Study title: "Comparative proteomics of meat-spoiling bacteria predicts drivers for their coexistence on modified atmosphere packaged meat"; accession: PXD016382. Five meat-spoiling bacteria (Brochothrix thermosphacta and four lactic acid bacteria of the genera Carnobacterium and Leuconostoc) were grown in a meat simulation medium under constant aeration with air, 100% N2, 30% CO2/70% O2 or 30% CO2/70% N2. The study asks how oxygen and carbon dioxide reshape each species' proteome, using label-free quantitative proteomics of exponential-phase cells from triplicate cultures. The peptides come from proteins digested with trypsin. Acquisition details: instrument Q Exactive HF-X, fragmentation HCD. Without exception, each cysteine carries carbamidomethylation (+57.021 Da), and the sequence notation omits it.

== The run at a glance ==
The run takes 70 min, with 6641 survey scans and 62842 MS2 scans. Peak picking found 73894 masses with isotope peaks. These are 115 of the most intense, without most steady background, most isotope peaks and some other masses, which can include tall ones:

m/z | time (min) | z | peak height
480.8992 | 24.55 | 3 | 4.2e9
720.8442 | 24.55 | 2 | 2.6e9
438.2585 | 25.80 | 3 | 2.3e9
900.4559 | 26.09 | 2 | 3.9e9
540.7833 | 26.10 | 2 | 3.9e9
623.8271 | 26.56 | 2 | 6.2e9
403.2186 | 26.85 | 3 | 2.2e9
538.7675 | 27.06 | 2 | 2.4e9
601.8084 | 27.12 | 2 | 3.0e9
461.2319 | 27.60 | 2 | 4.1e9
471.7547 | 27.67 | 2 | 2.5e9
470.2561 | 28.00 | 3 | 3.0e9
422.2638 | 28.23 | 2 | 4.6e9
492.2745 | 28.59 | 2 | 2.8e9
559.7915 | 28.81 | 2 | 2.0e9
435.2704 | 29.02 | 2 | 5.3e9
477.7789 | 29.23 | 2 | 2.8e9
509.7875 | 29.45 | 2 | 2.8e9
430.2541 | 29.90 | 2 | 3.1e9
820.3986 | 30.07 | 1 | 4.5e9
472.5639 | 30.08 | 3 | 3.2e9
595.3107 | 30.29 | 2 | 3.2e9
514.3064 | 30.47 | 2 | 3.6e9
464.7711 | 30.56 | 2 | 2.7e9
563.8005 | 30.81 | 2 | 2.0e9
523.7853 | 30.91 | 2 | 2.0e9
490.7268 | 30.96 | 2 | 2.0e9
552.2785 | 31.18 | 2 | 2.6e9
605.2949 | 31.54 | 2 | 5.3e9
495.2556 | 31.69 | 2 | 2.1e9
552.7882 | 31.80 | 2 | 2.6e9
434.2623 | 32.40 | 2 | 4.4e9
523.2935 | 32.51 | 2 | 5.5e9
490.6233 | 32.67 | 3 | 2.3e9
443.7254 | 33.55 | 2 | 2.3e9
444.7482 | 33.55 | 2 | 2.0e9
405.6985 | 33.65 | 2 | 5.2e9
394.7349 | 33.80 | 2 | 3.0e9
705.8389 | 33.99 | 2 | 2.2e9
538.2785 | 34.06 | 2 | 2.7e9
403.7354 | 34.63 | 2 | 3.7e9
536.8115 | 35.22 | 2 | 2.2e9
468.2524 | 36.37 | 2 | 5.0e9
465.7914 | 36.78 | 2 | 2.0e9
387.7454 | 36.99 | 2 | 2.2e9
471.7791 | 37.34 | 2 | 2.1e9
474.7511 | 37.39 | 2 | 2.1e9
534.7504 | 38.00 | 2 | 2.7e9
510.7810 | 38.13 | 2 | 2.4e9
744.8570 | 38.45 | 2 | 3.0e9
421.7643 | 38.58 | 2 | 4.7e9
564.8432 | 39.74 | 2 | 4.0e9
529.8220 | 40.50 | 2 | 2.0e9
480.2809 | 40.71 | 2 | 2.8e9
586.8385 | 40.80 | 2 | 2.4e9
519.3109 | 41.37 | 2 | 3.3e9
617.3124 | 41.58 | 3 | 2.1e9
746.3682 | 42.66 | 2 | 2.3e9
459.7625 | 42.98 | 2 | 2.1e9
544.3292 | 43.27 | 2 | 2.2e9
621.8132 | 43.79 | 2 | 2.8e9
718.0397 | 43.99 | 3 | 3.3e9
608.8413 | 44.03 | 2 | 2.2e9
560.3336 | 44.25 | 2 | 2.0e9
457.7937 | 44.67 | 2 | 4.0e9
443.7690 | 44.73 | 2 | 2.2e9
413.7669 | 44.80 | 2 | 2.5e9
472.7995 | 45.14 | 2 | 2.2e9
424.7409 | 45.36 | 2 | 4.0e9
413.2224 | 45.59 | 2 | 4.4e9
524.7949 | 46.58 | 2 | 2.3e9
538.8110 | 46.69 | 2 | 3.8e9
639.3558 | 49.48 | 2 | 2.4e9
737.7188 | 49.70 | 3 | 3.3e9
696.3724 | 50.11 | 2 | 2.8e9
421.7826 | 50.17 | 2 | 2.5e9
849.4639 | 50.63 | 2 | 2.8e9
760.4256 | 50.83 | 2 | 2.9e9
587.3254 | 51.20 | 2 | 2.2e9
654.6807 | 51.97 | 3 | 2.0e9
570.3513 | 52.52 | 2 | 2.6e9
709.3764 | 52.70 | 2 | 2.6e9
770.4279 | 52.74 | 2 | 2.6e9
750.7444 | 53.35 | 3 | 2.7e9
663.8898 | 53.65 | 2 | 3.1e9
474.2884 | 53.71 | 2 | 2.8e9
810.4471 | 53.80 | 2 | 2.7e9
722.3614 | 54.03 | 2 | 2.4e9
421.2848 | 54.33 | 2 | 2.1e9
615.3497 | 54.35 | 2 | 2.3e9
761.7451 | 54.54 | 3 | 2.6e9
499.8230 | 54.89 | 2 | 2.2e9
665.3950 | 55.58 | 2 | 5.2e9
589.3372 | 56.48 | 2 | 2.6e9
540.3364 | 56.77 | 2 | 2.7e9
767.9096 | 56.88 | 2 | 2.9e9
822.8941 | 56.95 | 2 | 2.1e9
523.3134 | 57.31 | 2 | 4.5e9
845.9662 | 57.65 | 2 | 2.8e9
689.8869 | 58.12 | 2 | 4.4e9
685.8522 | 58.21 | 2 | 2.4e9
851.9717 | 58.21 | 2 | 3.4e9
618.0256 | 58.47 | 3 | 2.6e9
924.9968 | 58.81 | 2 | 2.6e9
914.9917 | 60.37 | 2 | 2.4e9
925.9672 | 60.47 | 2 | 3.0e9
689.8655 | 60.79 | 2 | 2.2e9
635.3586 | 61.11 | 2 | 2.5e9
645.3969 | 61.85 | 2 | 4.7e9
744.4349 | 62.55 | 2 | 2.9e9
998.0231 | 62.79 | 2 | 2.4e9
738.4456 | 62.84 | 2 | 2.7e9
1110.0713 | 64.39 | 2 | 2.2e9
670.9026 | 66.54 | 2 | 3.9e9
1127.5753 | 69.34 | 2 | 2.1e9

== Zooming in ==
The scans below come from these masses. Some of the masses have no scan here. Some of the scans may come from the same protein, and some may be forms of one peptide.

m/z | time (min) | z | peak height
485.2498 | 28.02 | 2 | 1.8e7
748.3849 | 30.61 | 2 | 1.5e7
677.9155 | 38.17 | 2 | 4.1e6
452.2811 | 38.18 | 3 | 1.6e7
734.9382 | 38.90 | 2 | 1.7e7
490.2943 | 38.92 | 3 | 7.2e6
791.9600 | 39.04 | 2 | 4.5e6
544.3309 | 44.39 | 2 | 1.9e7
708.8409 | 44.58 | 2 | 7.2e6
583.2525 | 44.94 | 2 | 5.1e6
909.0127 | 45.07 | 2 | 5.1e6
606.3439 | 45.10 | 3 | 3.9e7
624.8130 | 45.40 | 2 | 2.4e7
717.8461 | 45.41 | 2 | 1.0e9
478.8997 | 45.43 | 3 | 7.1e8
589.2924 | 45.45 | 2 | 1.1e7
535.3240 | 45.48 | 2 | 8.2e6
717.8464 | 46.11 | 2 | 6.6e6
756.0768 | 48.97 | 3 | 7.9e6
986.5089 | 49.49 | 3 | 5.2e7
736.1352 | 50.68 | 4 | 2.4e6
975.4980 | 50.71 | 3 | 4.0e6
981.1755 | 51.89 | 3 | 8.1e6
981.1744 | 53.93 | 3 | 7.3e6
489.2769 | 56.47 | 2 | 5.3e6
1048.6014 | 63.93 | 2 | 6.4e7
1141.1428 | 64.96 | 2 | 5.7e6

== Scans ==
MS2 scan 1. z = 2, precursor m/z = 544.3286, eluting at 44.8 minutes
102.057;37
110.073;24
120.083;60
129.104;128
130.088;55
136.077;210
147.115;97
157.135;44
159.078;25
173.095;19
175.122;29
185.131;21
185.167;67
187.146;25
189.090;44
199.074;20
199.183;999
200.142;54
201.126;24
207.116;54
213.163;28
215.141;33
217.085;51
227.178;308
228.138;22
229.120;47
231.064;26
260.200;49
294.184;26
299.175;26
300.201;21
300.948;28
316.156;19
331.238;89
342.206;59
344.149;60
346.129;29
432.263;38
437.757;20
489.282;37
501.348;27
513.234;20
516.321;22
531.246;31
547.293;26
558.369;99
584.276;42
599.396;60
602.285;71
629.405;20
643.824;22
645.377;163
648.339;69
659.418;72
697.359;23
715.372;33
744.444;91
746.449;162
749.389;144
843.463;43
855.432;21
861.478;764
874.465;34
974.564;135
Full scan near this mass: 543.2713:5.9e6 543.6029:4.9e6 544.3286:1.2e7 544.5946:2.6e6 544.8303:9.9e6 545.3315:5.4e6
Labelled peaks:
129.104 → y1-18
130.088 → y1-17
147.115 → y1
157.135 → int LA-28
159.078 → int TG
185.131 → int LA
189.090 → int ST
199.183 → a2
201.126 → int ID-28
227.178 → b2
228.138 → int GGL
229.120 → int ID
260.200 → y2
299.175 → int GGLA
316.156 → int IDS
331.238 → y3
342.206 → b3
501.348 → y5
558.369 → y6
659.418 → y7
746.449 → y8
843.463 → y9-18
861.478 → y9
974.564 → y10
ID: IIDSTGGLALK
Confidence: 99%
From: Dihydrolipoyl dehydrogenase (lpdA, A0AAW9K3A7)

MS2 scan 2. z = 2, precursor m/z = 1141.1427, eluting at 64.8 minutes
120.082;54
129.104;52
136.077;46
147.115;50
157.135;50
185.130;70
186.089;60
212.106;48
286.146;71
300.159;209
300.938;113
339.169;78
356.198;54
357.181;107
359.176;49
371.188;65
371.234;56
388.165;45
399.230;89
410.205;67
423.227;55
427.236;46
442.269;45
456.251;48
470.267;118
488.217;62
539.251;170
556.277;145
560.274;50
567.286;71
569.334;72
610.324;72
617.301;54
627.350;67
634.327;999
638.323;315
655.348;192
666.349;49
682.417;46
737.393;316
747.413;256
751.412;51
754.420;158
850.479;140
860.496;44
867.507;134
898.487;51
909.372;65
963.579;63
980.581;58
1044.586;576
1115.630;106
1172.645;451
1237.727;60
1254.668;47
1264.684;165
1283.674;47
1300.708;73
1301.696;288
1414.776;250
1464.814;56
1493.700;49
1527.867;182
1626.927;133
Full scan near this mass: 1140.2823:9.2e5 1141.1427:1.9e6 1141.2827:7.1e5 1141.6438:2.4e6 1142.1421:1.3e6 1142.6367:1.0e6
Labelled peaks:
120.082 → immonium F
129.104 → y1-18
147.115 → y1
186.089 → b2
212.106 → int PN
300.159 → int AEV
339.169 → b4-17
356.198 → b4
357.181 → int GAEV
359.176 → int PNF
399.230 → int AEVV
410.205 → b5-17
423.227 → y3
427.236 → b5
488.217 → int PNFE
539.251 → b6-17
556.277 → b6
617.301 → y5-17
627.350 → a7
634.327 → y5
638.323 → b7-17
655.348 → b7
737.393 → b8-17
747.413 → y6
754.420 → b8
850.479 → b9-17
860.496 → y7
867.507 → b9
980.581 → b10
1044.586 → y9
1115.630 → y10
1172.645 → y11
1283.674 → y12-18
1301.696 → y12
1414.776 → y13
1527.867 → y14
1626.927 → y15
ID: ANLGAEVVILEGAPSILPNFEK
Confidence: 98%
From: Dihydrolipoyl dehydrogenase (lpdA, A0AAW9K3A7)

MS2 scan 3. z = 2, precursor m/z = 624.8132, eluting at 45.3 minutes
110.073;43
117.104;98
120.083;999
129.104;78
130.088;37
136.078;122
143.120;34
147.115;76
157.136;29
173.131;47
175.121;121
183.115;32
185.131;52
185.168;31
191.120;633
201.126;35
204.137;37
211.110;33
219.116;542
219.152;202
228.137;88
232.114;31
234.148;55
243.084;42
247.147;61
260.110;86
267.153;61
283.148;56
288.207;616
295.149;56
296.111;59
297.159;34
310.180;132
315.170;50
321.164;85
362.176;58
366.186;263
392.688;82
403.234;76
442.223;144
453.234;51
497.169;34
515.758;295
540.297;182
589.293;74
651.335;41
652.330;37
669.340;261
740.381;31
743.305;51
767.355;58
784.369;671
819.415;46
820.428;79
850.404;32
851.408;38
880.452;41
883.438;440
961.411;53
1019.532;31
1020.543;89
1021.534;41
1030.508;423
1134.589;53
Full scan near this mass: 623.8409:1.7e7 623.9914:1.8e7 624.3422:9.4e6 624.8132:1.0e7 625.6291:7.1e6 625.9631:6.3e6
Labelled peaks:
110.073 → immonium H
120.083 → immonium F
175.121 → y1
191.120 → a2
219.116 → b2
219.152 → int FV-28
247.147 → int FV
267.153 → int FF-28
288.207 → y2
295.149 → int FF
362.176 → int FVD
366.186 → b3
392.688 → y6^2+
403.234 → y3
442.223 → y7^2+
497.169 → int DEHD
515.758 → y8^2+
540.297 → y4
589.293 → y9^2+
651.335 → y5-18
669.340 → y5
784.369 → y6
883.438 → y7
961.411 → b8
1030.508 → y8
ID: AFFVDEHDLR
Confidence: 99%
From: Dihydrolipoyl dehydrogenase (lpdA, A0AAW9K3A7)

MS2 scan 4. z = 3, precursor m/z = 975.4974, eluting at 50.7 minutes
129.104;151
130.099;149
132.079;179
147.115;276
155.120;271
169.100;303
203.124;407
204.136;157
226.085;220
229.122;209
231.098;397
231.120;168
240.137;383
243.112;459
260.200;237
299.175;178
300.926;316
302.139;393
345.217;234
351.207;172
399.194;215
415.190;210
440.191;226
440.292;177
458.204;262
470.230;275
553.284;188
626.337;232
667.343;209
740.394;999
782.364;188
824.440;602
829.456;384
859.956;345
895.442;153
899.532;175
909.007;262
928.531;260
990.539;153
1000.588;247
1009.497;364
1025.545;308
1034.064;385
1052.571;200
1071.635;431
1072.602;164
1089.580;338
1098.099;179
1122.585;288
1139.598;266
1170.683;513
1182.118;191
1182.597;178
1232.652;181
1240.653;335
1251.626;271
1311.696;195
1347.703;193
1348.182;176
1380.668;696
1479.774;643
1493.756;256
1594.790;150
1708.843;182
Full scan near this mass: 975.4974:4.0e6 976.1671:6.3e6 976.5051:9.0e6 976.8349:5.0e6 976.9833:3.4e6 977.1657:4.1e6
Labelled peaks:
129.104 → y1-18
147.115 → y1
203.124 → a2
231.120 → b2
260.200 → y2
299.175 → int NAI
899.532 → y8
909.007 → y17^2+
990.539 → y18^2+
1000.588 → y9
1025.545 → y19-17^2+
1034.064 → y19^2+
1071.635 → y10
1089.580 → y20-17^2+
1098.099 → y20^2+
1170.683 → y11
1182.118 → y22^2+
1232.652 → y23^2+
1347.703 → y25^2+
1380.668 → b26-18^2+
ID: VMTETN(-17.03)AQSYSFNNAIVATGSRPIEIK
Confidence: 20%
Alternatives: VMTETNAQ(-17.03)SYSFNNAIVATGSRPIEIK, 20%
Too few site-determining ions to place the modification firmly.
From: Dihydrolipoyl dehydrogenase (lpdA, A0AAW9K3A7), if the peptide is right

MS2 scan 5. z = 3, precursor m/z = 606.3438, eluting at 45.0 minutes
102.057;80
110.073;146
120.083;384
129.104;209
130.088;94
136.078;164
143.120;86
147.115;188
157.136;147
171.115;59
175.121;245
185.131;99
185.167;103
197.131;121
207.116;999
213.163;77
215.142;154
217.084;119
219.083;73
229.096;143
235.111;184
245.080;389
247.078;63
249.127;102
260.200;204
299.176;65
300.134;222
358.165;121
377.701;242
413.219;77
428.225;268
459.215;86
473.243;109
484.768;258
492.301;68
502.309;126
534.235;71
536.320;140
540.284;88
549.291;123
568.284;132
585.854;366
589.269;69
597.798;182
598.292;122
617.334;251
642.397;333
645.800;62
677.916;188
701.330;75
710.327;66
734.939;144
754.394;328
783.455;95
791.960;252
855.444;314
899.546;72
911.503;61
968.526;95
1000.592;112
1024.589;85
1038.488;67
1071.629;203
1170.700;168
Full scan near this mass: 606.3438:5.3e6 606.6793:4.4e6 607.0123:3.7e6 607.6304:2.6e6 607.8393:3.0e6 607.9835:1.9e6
Labelled peaks:
102.057 → immonium E
120.083 → immonium F
129.104 → y1-18
130.088 → y1-17
147.115 → y1
207.116 → a2
235.111 → b2
260.200 → y2
299.176 → int NAI
300.134 → int NNA
413.219 → int NNAI
534.235 → b5
536.320 → y10^2+
585.854 → y11^2+
642.397 → y12^2+
677.916 → y13^2+
734.939 → y14^2+
791.960 → y15^2+
899.546 → y8
1000.592 → y9
1071.629 → y10
1170.700 → y11
ID: SFNNAIVATGSRPIEIK
Confidence: 99%
From: Dihydrolipoyl dehydrogenase (lpdA, A0AAW9K3A7)

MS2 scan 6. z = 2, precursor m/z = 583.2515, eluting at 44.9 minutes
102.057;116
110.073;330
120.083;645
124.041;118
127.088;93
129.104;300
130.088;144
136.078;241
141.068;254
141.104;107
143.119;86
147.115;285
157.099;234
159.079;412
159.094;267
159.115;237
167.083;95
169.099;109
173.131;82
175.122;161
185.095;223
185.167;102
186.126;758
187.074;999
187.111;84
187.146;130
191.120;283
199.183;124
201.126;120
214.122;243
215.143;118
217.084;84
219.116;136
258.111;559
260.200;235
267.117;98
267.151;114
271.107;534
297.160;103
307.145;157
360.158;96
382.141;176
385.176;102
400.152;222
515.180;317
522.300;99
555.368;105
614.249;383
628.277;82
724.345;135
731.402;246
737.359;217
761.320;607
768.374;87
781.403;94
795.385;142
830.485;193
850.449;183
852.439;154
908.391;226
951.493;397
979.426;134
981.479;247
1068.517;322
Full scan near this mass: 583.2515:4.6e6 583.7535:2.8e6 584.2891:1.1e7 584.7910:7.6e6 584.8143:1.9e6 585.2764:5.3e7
Labelled peaks:
102.057 → immonium E
110.073 → immonium H
120.083 → immonium F
159.079 → a2
187.074 → b2
258.111 → b3
271.107 → y2
382.141 → y3-18
400.152 → y3
515.180 → y4
614.249 → y5
761.320 → y6
908.391 → y7
979.426 → y8
ID: GEAFFVDEHD
Confidence: 99%
From: Dihydrolipoyl dehydrogenase (lpdA, A0AAW9K3A7)

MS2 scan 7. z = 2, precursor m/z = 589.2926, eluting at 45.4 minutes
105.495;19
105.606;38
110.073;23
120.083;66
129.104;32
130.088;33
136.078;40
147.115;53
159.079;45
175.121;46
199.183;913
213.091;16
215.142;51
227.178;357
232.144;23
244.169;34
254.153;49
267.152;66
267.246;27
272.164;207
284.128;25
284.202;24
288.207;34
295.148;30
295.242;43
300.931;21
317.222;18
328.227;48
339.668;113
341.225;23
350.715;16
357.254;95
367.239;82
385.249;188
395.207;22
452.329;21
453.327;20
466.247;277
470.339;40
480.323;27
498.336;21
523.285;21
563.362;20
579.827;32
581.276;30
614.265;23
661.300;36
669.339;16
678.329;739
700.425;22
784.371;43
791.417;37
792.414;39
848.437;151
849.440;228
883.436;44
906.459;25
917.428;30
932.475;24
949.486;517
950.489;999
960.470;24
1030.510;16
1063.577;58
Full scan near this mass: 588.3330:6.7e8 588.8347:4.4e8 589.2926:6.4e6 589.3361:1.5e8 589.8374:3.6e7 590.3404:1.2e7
Against scan 3, the neutral mass is about 71.04 Da lighter. Shared peaks include scan 3's y1, y2, y5, y6, y7 and y8. Shifted by that mass: that scan's b3 to 295.148 (b2 here).
Labelled peaks:
110.073 → immonium H
120.083 → immonium F
175.121 → y1
267.152 → a2
288.207 → y2
295.148 → b2
669.339 → y5
784.371 → y6
883.436 → y7
1030.510 → y8
ID: FFVDEHDLR
Confidence: 80%
From: Dihydrolipoyl dehydrogenase (lpdA, A0AAW9K3A7), if the peptide is right

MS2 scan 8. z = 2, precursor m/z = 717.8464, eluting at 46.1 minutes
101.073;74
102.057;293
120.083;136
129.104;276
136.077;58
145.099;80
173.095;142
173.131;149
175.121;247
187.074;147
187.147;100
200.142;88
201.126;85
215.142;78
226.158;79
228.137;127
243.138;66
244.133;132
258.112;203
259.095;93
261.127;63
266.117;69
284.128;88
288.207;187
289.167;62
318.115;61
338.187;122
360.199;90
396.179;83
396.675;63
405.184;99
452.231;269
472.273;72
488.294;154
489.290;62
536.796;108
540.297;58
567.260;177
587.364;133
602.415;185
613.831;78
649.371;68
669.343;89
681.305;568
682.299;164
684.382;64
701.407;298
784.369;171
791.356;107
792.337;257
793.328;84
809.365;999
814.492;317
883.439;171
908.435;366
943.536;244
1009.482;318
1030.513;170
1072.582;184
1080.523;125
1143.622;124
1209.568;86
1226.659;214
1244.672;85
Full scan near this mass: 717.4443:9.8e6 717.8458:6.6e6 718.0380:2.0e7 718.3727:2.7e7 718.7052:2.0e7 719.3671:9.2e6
Compared with scan 3, the neutral mass is about 186.07 Da heavier. The peaks in common include scan 3's y1, y2, y4, y5, y6, y7 and y8. Moved by the same mass: scan 3's b2 to 405.184 (b4 here).
Labelled peaks:
102.057 → immonium E
120.083 → immonium F
175.121 → y1
187.074 → b2
258.112 → b3
288.207 → y2
405.184 → b4
540.297 → y4
669.343 → y5
784.369 → y6
883.439 → y7
1030.513 → y8
ID: GEAFFVDEHDLR
Confidence: 99%
From: Dihydrolipoyl dehydrogenase (lpdA, A0AAW9K3A7)
Probable co-eluting peptide: KPYVVNIEEATVQNDNYR (3+), giving b2 226.158, y2 338.187, y3 452.231, b4 488.294, y4 567.260, b5 587.364, y5 681.305, b6 701.407, y6 809.365, b7 814.492, y7 908.435, b8 943.536, y8 1009.482, b9 1072.582, y9 1080.523, b10 1143.622, y10 1209.568, b11 1244.672

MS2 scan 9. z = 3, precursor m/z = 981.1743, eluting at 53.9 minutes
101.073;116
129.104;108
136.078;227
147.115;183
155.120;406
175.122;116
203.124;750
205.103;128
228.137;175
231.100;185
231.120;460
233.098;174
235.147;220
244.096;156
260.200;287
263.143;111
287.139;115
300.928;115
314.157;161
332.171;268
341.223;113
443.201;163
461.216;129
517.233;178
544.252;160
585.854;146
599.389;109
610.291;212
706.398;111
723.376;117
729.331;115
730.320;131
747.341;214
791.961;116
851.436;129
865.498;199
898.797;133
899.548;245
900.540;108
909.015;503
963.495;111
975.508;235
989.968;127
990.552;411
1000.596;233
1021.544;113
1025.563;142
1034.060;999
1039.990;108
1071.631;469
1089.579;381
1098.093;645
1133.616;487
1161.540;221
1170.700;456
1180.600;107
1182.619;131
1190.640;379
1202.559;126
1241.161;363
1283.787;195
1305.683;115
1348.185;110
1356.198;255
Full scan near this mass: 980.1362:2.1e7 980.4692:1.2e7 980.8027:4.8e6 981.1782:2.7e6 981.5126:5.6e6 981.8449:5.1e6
Compared with scan 5, the neutral mass is about 1124.49 Da heavier. Recurring here: that scan's y1, y2, y8, y9, y10, y11, y11^2+ and y15^2+.
Labelled peaks:
101.073 → immonium Q
129.104 → y1-18
136.078 → immonium Y
147.115 → y1
203.124 → a2
205.103 → int MT-28
231.100 → int TE
231.120 → b2
233.098 → int MT
260.200 → y2
287.139 → int TNA
314.157 → b3-18
332.171 → b3
443.201 → b4-18
461.216 → b4
544.252 → b5-18
585.854 → y11^2+
599.389 → y5
729.331 → b7-18
730.320 → b7-17
747.341 → b7
791.961 → y15^2+
865.498 → y16^2+
899.548 → y8
909.015 → y17^2+
975.508 → precursor-17^3+
990.552 → y18^2+
1000.596 → y9
1034.060 → y19^2+
1071.631 → y10
1089.579 → y20-17^2+
1098.093 → y20^2+
1133.616 → y21^2+
1170.700 → y11
1190.640 → y22^2+
1241.161 → y23^2+
1283.787 → y12
1305.683 → y24^2+
1356.198 → y25^2+
ID: VMTETNAQSYSFNNAIVATGSRPIEIK
Confidence: 99%
From: Dihydrolipoyl dehydrogenase (lpdA, A0AAW9K3A7)

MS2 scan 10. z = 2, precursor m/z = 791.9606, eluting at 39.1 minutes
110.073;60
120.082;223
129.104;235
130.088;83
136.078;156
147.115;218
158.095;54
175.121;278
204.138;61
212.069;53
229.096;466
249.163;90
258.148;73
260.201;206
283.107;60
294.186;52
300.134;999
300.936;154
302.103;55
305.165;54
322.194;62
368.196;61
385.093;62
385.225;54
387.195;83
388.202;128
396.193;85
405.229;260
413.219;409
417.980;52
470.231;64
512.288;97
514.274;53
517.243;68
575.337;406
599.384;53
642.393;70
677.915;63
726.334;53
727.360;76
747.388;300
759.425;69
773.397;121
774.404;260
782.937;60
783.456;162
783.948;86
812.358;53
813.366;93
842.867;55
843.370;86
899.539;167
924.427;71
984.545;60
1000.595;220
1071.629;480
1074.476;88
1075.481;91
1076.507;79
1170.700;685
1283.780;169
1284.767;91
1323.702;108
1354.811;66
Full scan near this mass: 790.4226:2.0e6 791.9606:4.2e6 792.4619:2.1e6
Compared with scan 5, the neutral mass is about 234.10 Da lighter. The peaks in common include scan 5's y1, y2, y8, y9, y10, y11, y12^2+ and y13^2+. Moved by the same mass: that scan's b5 to 300.134 (b3 here).
Labelled peaks:
129.104 → y1-18
130.088 → y1-17
147.115 → y1
212.069 → b2-17
229.096 → b2
260.201 → y2
283.107 → b3-17
300.134 → b3
385.225 → a4
396.193 → b4-17
413.219 → b4
512.288 → b5
599.384 → y5
642.393 → y12^2+
677.915 → y13^2+
899.539 → y8
984.545 → b10
1000.595 → y9
1071.629 → y10
1170.700 → y11
1283.780 → y12
1354.811 → y13
ID: NNAIVATGSRPIEIK
Confidence: 99%
From: Dihydrolipoyl dehydrogenase (lpdA, A0AAW9K3A7)

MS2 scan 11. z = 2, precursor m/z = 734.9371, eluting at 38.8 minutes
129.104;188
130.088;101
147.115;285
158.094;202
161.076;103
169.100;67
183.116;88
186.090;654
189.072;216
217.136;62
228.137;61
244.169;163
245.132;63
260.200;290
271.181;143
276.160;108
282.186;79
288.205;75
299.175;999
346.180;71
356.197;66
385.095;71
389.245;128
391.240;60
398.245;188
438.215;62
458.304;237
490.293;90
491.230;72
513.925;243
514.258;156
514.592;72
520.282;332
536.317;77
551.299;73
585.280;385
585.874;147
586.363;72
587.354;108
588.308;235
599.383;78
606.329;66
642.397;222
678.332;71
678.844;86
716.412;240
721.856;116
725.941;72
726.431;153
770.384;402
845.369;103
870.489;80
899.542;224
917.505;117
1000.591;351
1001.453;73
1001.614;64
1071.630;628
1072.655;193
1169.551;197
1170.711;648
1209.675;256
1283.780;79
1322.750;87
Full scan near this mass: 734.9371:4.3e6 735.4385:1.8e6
Against scan 10, the neutral mass is about 114.05 Da lighter. Recurring here: that scan's y1, y2, y5, y8, y9, y10, y12 and y12^2+. Shifted by that mass: scan 10's b3 to 186.090 (b2 here), b4 to 299.175 (b3 here), b5 to 398.245 (b4 here), b10 to 870.489 (b9 here).
Labelled peaks:
129.104 → y1-18
130.088 → y1-17
147.115 → y1
158.094 → a2
186.090 → b2
260.200 → y2
271.181 → a3
299.175 → b3
389.245 → y3
398.245 → b4
536.317 → y10^2+
599.383 → y5
642.397 → y12^2+
726.431 → precursor-17^2+
870.489 → b9
899.542 → y8
1000.591 → y9
1071.630 → y10
1209.675 → b12
1283.780 → y12
1322.750 → b13
ID: NAIVATGSRPIEIK
Confidence: 99%
From: Dihydrolipoyl dehydrogenase (lpdA, A0AAW9K3A7)

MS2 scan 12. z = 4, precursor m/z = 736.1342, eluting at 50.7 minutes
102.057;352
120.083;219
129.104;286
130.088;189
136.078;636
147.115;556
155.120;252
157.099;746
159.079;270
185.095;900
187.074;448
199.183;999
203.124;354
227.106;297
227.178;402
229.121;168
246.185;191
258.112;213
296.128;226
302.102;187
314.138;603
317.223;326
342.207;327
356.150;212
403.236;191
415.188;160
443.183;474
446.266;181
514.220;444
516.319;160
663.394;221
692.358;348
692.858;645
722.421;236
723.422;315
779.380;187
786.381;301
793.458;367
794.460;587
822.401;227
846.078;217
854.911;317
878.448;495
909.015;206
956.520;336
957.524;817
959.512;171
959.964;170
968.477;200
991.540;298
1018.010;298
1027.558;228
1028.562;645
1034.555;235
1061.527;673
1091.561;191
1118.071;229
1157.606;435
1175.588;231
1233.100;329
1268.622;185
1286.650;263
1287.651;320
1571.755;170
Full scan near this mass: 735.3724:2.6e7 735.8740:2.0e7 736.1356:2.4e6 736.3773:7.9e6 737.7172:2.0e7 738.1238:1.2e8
Labelled peaks:
120.083 → immonium F
130.088 → y1-17
136.078 → immonium Y
147.115 → y1
203.124 → a2
909.015 → y17^2+
1268.622 → b24-17^2+
ID: VMTETNAQSYSFNNAIVATGSRPIEIK
Confidence: 60%
From: Dihydrolipoyl dehydrogenase (lpdA, A0AAW9K3A7), if the peptide is right

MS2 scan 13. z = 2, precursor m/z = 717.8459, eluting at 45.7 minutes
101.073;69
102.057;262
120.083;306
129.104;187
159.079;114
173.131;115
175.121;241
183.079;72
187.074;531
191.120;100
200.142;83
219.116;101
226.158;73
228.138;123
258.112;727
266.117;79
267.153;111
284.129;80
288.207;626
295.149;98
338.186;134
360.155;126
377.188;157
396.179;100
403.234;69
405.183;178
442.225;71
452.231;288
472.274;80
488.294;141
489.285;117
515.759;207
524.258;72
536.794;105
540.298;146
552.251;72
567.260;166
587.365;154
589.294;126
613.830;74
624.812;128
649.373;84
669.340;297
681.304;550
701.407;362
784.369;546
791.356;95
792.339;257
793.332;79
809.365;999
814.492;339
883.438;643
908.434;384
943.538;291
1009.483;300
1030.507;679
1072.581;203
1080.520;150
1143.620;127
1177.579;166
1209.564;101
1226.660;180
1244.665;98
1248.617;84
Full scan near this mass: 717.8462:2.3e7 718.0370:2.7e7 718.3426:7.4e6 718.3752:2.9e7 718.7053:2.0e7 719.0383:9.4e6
The same precursor as scan 8 and at about the same time. The peaks in common include scan 8's b4, y1, y2, y4, y5, y6, y7 and y8.
Labelled peaks:
102.057 → immonium E
120.083 → immonium F
159.079 → a2
175.121 → y1
187.074 → b2
191.120 → int AF-28
219.116 → int AF
258.112 → b3
267.153 → int FF-28
288.207 → y2
295.149 → int FF
377.188 → a4
403.234 → y3
405.183 → b4
442.225 → y7^2+
515.759 → y8^2+
524.258 → a5
540.298 → y4
552.251 → b5
589.294 → y9^2+
624.812 → y10^2+
669.340 → y5
784.369 → y6
883.438 → y7
1030.507 → y8
1177.579 → y9
1248.617 → y10
ID: GEAFFVDEHDLR
Confidence: 99%
From: Dihydrolipoyl dehydrogenase (lpdA, A0AAW9K3A7)
Probable co-eluting peptide: KPYVVNIEEATVQNDNYR (3+), giving b2 226.158, y2 338.186, y3 452.231, b4 488.294, y4 567.260, b5 587.365, y5 681.304, b6 701.407, y6 809.365, b7 814.492, y7 908.434, b8 943.538, y8 1009.483, b9 1072.581, y9 1080.520, b10 1143.620, y10 1209.564, b11 1244.665

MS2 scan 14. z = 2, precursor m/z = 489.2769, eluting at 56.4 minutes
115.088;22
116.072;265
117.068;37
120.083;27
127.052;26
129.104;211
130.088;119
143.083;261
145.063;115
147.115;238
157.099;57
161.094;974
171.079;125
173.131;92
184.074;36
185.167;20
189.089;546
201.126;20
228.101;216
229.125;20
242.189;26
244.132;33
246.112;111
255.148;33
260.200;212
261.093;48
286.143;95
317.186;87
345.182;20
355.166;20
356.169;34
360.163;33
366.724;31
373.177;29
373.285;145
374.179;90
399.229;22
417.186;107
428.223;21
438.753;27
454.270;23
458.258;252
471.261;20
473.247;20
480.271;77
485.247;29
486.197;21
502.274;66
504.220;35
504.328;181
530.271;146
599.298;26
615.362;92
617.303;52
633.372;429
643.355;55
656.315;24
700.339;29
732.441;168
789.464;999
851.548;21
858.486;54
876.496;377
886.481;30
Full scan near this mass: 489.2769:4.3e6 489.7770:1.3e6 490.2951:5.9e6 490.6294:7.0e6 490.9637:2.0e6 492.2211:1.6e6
Labelled peaks:
117.068 → int SG-28
127.052 → int SG-18
129.104 → y1-18
130.088 → y1-17
145.063 → int SG
147.115 → y1
157.099 → int GV
161.094 → a2
171.079 → b2-18
189.089 → b2
228.101 → b3-18
242.189 → y2-18
244.132 → int SGV
246.112 → b3
260.200 → y2
261.093 → int EM
286.143 → int GVE
317.186 → y5^2+
345.182 → b4
356.169 → int EML-18
360.163 → int VEM
366.724 → y6^2+
373.177 → int SGVE
373.285 → y3
374.179 → int EML
417.186 → int GVEM
438.753 → y8^2+
473.247 → int VEML
480.271 → precursor-18^2+
504.328 → y4
615.362 → y5-18
633.372 → y5
700.339 → b7-18
732.441 → y6
789.464 → y7
858.486 → y8-18
876.496 → y8
ID: TSGVEMLLK
Confidence: 99%
From: Dihydrolipoyl dehydrogenase (lpdA, A0AAW9K3A7)

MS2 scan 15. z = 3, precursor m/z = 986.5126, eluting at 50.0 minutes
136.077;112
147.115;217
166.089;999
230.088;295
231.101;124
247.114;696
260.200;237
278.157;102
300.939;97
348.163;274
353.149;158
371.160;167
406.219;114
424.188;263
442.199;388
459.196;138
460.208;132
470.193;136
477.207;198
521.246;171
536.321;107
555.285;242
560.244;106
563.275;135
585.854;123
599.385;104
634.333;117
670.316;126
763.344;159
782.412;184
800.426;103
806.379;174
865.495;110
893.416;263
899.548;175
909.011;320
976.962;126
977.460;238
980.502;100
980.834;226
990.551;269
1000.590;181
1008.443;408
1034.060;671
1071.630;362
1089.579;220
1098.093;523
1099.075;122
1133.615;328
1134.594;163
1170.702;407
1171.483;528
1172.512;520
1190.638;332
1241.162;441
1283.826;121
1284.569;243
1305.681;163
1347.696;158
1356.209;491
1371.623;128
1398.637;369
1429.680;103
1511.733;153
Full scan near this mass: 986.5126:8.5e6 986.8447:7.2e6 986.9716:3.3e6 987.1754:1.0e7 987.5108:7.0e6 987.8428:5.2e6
Relative to scan 9, the neutral mass is about 16.01 Da heavier. Shared peaks include scan 9's y18^2+, y19^2+, y20^2+, y21^2+, y22^2+, y23^2+, y24^2+ and y25^2+. Moved by the same mass: scan 9's b7 to 763.344.
Labelled peaks:
136.077 → immonium Y
147.115 → y1
247.114 → b2
260.200 → y2
348.163 → b3
459.196 → b4-18
477.207 → b4
536.321 → y10^2+
560.244 → b5-18
585.854 → y11^2+
599.385 → y5
763.344 → b7
865.495 → y16^2+
899.548 → y8
909.011 → y17^2+
980.502 → precursor-18^3+
980.834 → precursor-17^3+
990.551 → y18^2+
1000.590 → y9
1034.060 → y19^2+
1071.630 → y10
1089.579 → y20-17^2+
1098.093 → y20^2+
1133.615 → y21^2+
1170.702 → y11
1190.638 → y22^2+
1241.162 → y23^2+
1305.681 → y24^2+
1347.696 → y25-17^2+
1356.209 → y25^2+
ID: VM(+15.99)TETNAQSYSFNNAIVATGSRPIEIK
Confidence: 99%
From: Dihydrolipoyl dehydrogenase (lpdA, A0AAW9K3A7)
Probable co-eluting peptide: ETGTALNLYDSGDIDQMK (2+), giving b2 231.101, y2 278.157, y3 406.219, b5 460.208, y4 521.246, y5 634.333, b8 800.426, y7 806.379, y8 893.416, y9 1008.443, y12 1398.637, y13 1511.733

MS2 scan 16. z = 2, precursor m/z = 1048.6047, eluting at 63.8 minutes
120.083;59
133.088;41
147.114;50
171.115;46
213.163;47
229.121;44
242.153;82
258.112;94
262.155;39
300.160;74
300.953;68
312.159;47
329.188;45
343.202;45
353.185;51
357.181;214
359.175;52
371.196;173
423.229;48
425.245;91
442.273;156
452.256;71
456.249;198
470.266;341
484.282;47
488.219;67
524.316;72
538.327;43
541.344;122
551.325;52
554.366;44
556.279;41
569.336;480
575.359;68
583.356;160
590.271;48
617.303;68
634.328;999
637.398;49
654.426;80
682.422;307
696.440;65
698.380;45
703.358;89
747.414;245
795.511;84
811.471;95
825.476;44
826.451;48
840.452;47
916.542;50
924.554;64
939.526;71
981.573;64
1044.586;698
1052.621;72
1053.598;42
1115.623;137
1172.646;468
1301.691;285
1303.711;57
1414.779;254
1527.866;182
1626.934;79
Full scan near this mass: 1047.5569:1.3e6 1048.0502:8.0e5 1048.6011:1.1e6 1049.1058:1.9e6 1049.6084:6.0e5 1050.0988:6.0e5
Against scan 2, the neutral mass is about 185.08 Da lighter. Recurring here: scan 2's y6, y9, y10, y11, y12, y13, y14 and y15. Moved by the same mass: that scan's b5 to 242.153 (b3 here), b6 to 371.196 (b4 here), b7 to 470.266 (b5 here), b8 to 569.336 (b6 here), b9 to 682.422 (b7 here).
Labelled peaks:
120.083 → immonium F
147.114 → y1
171.115 → b2
213.163 → int VI
229.121 → int EV
242.153 → b3
258.112 → int GAE
300.160 → int AEV
343.202 → a4
353.185 → b4-18
357.181 → int GAEV
359.175 → int PNF
371.196 → b4
423.229 → y3
442.273 → a5
452.256 → b5-18
470.266 → b5
488.219 → int PNFE
541.344 → a6
551.325 → b6-18
569.336 → b6
617.303 → y5-17
634.328 → y5
654.426 → a7
682.422 → b7
747.414 → y6
795.511 → b8
924.554 → b9
981.573 → b10
1044.586 → y9
1052.621 → b11
1115.623 → y10
1172.646 → y11
1301.691 → y12
1414.779 → y13
1527.866 → y14
1626.934 → y15
ID: LGAEVVILEGAPSILPNFEK
Confidence: 99%
From: Dihydrolipoyl dehydrogenase (lpdA, A0AAW9K3A7)

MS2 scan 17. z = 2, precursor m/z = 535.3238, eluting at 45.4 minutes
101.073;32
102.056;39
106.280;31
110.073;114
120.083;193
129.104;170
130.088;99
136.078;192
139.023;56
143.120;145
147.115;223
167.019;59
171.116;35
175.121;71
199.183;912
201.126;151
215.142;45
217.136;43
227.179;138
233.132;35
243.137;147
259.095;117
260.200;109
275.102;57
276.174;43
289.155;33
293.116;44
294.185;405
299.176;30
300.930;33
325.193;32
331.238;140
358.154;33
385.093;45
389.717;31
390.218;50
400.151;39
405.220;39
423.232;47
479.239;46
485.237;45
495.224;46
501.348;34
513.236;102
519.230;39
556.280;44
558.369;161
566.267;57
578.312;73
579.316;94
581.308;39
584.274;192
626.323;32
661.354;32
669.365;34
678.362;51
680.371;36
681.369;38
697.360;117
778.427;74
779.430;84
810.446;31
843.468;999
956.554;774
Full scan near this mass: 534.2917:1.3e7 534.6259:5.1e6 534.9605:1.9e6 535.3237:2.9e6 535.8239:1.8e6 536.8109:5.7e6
Labelled peaks:
129.104 → y1-18
130.088 → y1-17
143.120 → int GL-28
147.115 → y1
171.116 → int GL
199.183 → a2
227.179 → b2
260.200 → y2
299.176 → int GGLA
331.238 → y3
501.348 → y5
558.369 → y6
626.323 → b7
810.446 → b9
843.468 → y9
956.554 → y10
ID: IID(-18.01)STGGLALK
Confidence: 40%
Alternatives: IIDST(-18.01)GGLALK, 30%; IIDS(-18.01)TGGLALK, 15%
Too few site-determining ions to place the modification firmly.
From: Dihydrolipoyl dehydrogenase (lpdA, A0AAW9K3A7)

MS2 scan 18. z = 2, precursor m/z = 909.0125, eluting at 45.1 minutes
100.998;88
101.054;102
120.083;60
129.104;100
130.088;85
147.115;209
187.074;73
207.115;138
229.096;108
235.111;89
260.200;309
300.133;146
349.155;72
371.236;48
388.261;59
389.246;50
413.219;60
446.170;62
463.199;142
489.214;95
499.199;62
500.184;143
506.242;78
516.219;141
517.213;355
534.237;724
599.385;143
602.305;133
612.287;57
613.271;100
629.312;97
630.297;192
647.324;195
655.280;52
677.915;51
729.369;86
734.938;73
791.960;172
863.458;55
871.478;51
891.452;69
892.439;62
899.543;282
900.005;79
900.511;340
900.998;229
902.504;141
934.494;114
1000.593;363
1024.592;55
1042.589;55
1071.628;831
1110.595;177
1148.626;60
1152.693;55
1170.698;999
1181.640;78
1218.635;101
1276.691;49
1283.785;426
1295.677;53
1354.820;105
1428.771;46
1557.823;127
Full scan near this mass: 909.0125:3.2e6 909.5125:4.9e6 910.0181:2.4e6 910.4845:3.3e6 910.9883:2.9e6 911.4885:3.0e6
The same neutral mass as scan 5, at another charge and at about the same time. Shared peaks include that scan's y2, y8, y9, y10, y11, y13^2+, y14^2+ and y15^2+.
Labelled peaks:
120.083 → immonium F
129.104 → y1-18
130.088 → y1-17
147.115 → y1
207.115 → a2
229.096 → int NN
235.111 → b2
260.200 → y2
300.133 → int NNA
349.155 → b3
371.236 → y3-18
389.246 → y3
413.219 → int NNAI
446.170 → b4-17
463.199 → b4
506.242 → a5
517.213 → b5-17
534.237 → b5
599.385 → y5
629.312 → b6-18
630.297 → b6-17
647.324 → b6
677.915 → y13^2+
729.369 → b7-17
734.938 → y14^2+
791.960 → y15^2+
899.543 → y8
900.005 → precursor-18^2+
1000.593 → y9
1071.628 → y10
1152.693 → y11-18
1170.698 → y11
1218.635 → b12
1283.785 → y12
1354.820 → y13
1428.771 → b14
1557.823 → b15
ID: SFNNAIVATGSRPIEIK
Confidence: 99%
From: Dihydrolipoyl dehydrogenase (lpdA, A0AAW9K3A7)

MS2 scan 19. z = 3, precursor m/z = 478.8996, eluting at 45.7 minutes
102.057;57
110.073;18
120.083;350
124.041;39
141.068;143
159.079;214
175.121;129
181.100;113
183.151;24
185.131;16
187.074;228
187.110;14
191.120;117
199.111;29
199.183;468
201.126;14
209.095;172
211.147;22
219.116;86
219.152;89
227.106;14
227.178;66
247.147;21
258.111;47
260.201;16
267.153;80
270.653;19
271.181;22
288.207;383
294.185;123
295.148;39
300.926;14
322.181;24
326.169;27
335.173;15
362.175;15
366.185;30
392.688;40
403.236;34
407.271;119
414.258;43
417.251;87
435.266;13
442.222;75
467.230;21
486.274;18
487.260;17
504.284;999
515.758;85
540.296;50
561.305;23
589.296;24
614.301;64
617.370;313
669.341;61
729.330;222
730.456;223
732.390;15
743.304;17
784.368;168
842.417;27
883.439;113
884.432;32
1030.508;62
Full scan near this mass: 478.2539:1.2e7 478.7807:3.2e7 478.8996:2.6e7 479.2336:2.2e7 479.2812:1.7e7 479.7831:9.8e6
The same neutral mass as scan 13, in a different charge state and at about the same time. Recurring here: that scan's y4, y5, y6, y7, y7^2+, y8, y8^2+ and y9^2+.
Labelled peaks:
102.057 → immonium E
110.073 → immonium H
120.083 → immonium F
159.079 → a2
175.121 → y1
187.074 → b2
258.111 → b3
270.653 → y4^2+
271.181 → y2-17
288.207 → y2
326.169 → y5-18^2+
335.173 → y5^2+
362.175 → int FVD
366.185 → int AFF
392.688 → y6^2+
403.236 → y3
442.222 → y7^2+
515.758 → y8^2+
540.296 → y4
589.296 → y9^2+
669.341 → y5
784.368 → y6
883.439 → y7
1030.508 → y8
ID: GEAFFVDEHDLR
Confidence: 99%
From: Dihydrolipoyl dehydrogenase (lpdA, A0AAW9K3A7)
Probable co-eluting peptide: LIDFYER (2+), giving b2 227.178, y3 467.230, y4 614.301, y5 729.330, y6 842.417

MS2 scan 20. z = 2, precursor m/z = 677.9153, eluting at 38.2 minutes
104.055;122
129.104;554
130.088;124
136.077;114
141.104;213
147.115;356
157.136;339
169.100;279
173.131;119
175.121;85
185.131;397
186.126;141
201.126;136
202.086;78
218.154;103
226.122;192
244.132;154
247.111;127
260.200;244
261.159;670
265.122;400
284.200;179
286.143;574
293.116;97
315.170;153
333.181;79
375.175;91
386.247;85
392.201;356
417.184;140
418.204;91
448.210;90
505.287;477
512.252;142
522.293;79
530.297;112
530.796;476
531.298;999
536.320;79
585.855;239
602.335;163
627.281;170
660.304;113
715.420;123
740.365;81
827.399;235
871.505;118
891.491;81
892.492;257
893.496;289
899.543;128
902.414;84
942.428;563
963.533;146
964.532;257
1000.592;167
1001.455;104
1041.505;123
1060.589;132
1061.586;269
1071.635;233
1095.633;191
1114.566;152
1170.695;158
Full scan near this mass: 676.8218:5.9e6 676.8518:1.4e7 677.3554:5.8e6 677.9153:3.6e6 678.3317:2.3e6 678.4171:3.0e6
Against scan 11, the neutral mass is about 114.04 Da lighter. Recurring here: that scan's y1, y2, y8, y9, y10 and y10^2+. Shifted by that mass: that scan's b3 to 185.131 (b2 here), b4 to 284.200 (b3 here), b12 to 1095.633 (b11 here).
Labelled peaks:
129.104 → y1-18
130.088 → y1-17
147.115 → y1
157.136 → a2
185.131 → b2
260.200 → y2
284.200 → b3
536.320 → y10^2+
585.855 → y11^2+
899.543 → y8
1000.592 → y9
1071.635 → y10
1095.633 → b11
1170.695 → y11
ID: AIVATGSRPIEIK
Confidence: 99%
From: Dihydrolipoyl dehydrogenase (lpdA, A0AAW9K3A7)

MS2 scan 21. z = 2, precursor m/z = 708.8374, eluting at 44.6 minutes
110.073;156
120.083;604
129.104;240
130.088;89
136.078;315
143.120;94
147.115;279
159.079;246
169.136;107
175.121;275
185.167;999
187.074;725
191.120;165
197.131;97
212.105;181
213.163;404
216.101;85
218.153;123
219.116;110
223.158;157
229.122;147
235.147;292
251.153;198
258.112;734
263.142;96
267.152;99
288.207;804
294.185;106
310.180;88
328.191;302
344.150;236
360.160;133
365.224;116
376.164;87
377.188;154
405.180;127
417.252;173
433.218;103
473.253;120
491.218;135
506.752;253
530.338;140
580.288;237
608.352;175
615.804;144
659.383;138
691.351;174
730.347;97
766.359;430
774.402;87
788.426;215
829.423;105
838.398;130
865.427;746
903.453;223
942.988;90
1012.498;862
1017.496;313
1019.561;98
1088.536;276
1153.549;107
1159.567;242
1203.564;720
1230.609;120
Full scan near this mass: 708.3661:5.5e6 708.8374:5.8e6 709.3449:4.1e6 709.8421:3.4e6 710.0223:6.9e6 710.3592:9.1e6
Labelled peaks:
110.073 → immonium H
120.083 → immonium F
159.079 → a2
175.121 → y1
187.074 → b2
191.120 → int AF-28
219.116 → int AF
229.122 → int DL
258.112 → b3
288.207 → y2
377.188 → a4
405.180 → b4
433.218 → y7^2+
506.752 → y8^2+
580.288 → y9^2+
615.804 → y10^2+
766.359 → y6
865.427 → y7
1012.498 → y8
1159.567 → y9
1230.609 → y10
ID: GEAFFVD(-18.01)EHDLR
Confidence: 35%
Alternatives: GEAFFVDEHD(-18.01)LR, 35%; GEAFFVDE(-18.01)HDLR, 15%
Too few site-determining ions to place the modification firmly.
From: Dihydrolipoyl dehydrogenase (lpdA, A0AAW9K3A7)

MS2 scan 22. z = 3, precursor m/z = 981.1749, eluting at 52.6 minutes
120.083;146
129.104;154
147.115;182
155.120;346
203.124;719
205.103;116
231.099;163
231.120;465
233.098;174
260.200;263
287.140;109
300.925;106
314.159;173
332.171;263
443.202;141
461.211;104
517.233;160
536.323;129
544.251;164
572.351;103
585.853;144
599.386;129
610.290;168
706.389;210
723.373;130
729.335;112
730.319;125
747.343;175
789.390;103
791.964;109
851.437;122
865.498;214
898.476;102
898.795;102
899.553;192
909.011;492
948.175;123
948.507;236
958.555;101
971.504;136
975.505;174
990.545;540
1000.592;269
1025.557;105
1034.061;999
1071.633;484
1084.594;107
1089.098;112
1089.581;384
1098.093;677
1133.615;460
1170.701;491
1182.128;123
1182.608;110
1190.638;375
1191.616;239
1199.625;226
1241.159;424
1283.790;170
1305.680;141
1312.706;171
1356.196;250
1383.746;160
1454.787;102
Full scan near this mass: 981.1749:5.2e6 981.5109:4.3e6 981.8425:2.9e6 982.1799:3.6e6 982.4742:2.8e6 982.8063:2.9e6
The same precursor as scan 9. Recurring here: that scan's y18^2+, y19^2+, y20^2+, y21^2+, y22^2+, y23^2+, y24^2+ and y25^2+.
Labelled peaks:
120.083 → immonium F
129.104 → y1-18
147.115 → y1
203.124 → a2
205.103 → int MT-28
231.099 → int TE
231.120 → b2
233.098 → int MT
260.200 → y2
287.140 → int TNA
314.159 → b3-18
332.171 → b3
443.202 → b4-18
461.211 → b4
536.323 → y10^2+
544.251 → b5-18
585.853 → y11^2+
599.386 → y5
729.335 → b7-18
730.319 → b7-17
747.343 → b7
791.964 → y15^2+
865.498 → y16^2+
899.553 → y8
909.011 → y17^2+
975.505 → precursor-17^3+
990.545 → y18^2+
1000.592 → y9
1025.557 → y19-17^2+
1034.061 → y19^2+
1071.633 → y10
1089.098 → y20-18^2+
1089.581 → y20-17^2+
1098.093 → y20^2+
1133.615 → y21^2+
1170.701 → y11
1182.128 → y22-17^2+
1190.638 → y22^2+
1241.159 → y23^2+
1283.790 → y12
1305.680 → y24^2+
1356.196 → y25^2+
ID: VMTETNAQSYSFNNAIVATGSRPIEIK
Confidence: 99%
From: Dihydrolipoyl dehydrogenase (lpdA, A0AAW9K3A7)
Probable co-eluting peptide: SAFTTAAIDLGAHPEYLGK (2+), giving y6 706.389, y9 971.504, y10 1084.594, y11 1199.625, y12 1312.706, y13 1383.746, y14 1454.787

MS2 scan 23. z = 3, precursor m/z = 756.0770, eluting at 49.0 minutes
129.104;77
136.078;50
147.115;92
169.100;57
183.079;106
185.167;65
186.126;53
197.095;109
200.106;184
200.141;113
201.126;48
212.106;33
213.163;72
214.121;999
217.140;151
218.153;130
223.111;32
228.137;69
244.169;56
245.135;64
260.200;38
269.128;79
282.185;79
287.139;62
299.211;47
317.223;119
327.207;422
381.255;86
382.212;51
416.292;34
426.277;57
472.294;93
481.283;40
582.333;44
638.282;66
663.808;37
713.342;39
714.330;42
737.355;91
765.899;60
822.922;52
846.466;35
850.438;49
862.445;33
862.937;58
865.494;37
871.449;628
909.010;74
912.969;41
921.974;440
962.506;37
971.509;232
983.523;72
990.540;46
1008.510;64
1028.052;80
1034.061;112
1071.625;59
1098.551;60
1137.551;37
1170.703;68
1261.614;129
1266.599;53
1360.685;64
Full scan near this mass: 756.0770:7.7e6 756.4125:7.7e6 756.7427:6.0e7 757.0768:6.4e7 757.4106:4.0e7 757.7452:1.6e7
Compared with scan 18, this peptide measures about 449.20 Da heavier. The peaks in common include that scan's y1, y2, y10 and y11.
Labelled peaks:
129.104 → y1-18
136.078 → immonium Y
147.115 → y1
183.079 → b2-17
200.106 → b2
260.200 → y2
269.128 → b3-18
287.139 → b3
865.494 → y16^2+
909.010 → y17^2+
990.540 → y18^2+
1034.061 → y19^2+
1071.625 → y10
1170.703 → y11
ID: AQSYSFNNAIVATGSRPIEIK
Confidence: 90%
From: Dihydrolipoyl dehydrogenase (lpdA, A0AAW9K3A7)

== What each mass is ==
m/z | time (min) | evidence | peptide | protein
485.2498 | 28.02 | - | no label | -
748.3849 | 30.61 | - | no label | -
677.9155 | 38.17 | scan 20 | AIVATGSRPIEIK | lpdA
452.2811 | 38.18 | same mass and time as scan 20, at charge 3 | AIVATGSRPIEIK | lpdA
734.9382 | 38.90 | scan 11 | NAIVATGSRPIEIK | lpdA
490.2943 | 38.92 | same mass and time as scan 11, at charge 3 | NAIVATGSRPIEIK | lpdA
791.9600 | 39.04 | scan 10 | NNAIVATGSRPIEIK | lpdA
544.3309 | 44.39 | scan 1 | IIDSTGGLALK | lpdA
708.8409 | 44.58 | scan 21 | GEAFFVD(-18.01)EHDLR (site uncertain) | lpdA
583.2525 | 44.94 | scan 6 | GEAFFVDEHD | lpdA
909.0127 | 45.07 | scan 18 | SFNNAIVATGSRPIEIK | lpdA
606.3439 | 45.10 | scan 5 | SFNNAIVATGSRPIEIK | lpdA
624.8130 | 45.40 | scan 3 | AFFVDEHDLR | lpdA
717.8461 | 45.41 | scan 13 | GEAFFVDEHDLR | lpdA
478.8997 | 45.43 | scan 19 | GEAFFVDEHDLR | lpdA
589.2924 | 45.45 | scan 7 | FFVDEHDLR (uncertain) | lpdA, if the peptide is right
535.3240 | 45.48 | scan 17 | IID(-18.01)STGGLALK (site uncertain) | lpdA
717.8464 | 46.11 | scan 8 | GEAFFVDEHDLR | lpdA
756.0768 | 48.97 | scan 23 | AQSYSFNNAIVATGSRPIEIK | lpdA
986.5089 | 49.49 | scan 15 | VM(+15.99)TETNAQSYSFNNAIVATGSRPIEIK | lpdA
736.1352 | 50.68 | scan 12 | VMTETNAQSYSFNNAIVATGSRPIEIK (uncertain) | lpdA, if the peptide is right
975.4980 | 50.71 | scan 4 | VMTETN(-17.03)AQSYSFNNAIVATGSRPIEIK (only a guess) | lpdA, if the peptide is right
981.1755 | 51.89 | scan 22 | VMTETNAQSYSFNNAIVATGSRPIEIK | lpdA
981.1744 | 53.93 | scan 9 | VMTETNAQSYSFNNAIVATGSRPIEIK | lpdA
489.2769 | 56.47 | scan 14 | TSGVEMLLK | lpdA
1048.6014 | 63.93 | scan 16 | LGAEVVILEGAPSILPNFEK | lpdA
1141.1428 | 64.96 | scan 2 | ANLGAEVVILEGAPSILPNFEK | lpdA

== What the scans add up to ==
- Scans 1, 2, 3, 5, 6, 8, 9, 10, 11, 13, 14, 15, 16, 17, 18, 19, 20, 21, 22 and 23: 13 peptides of Dihydrolipoyl dehydrogenase (lpdA, A0AAW9K3A7). These scans cover residues 101-109, 118-156, 164-174 and 197-218 of its 468 residues. Scans 4, 7 and 12 may belong here too.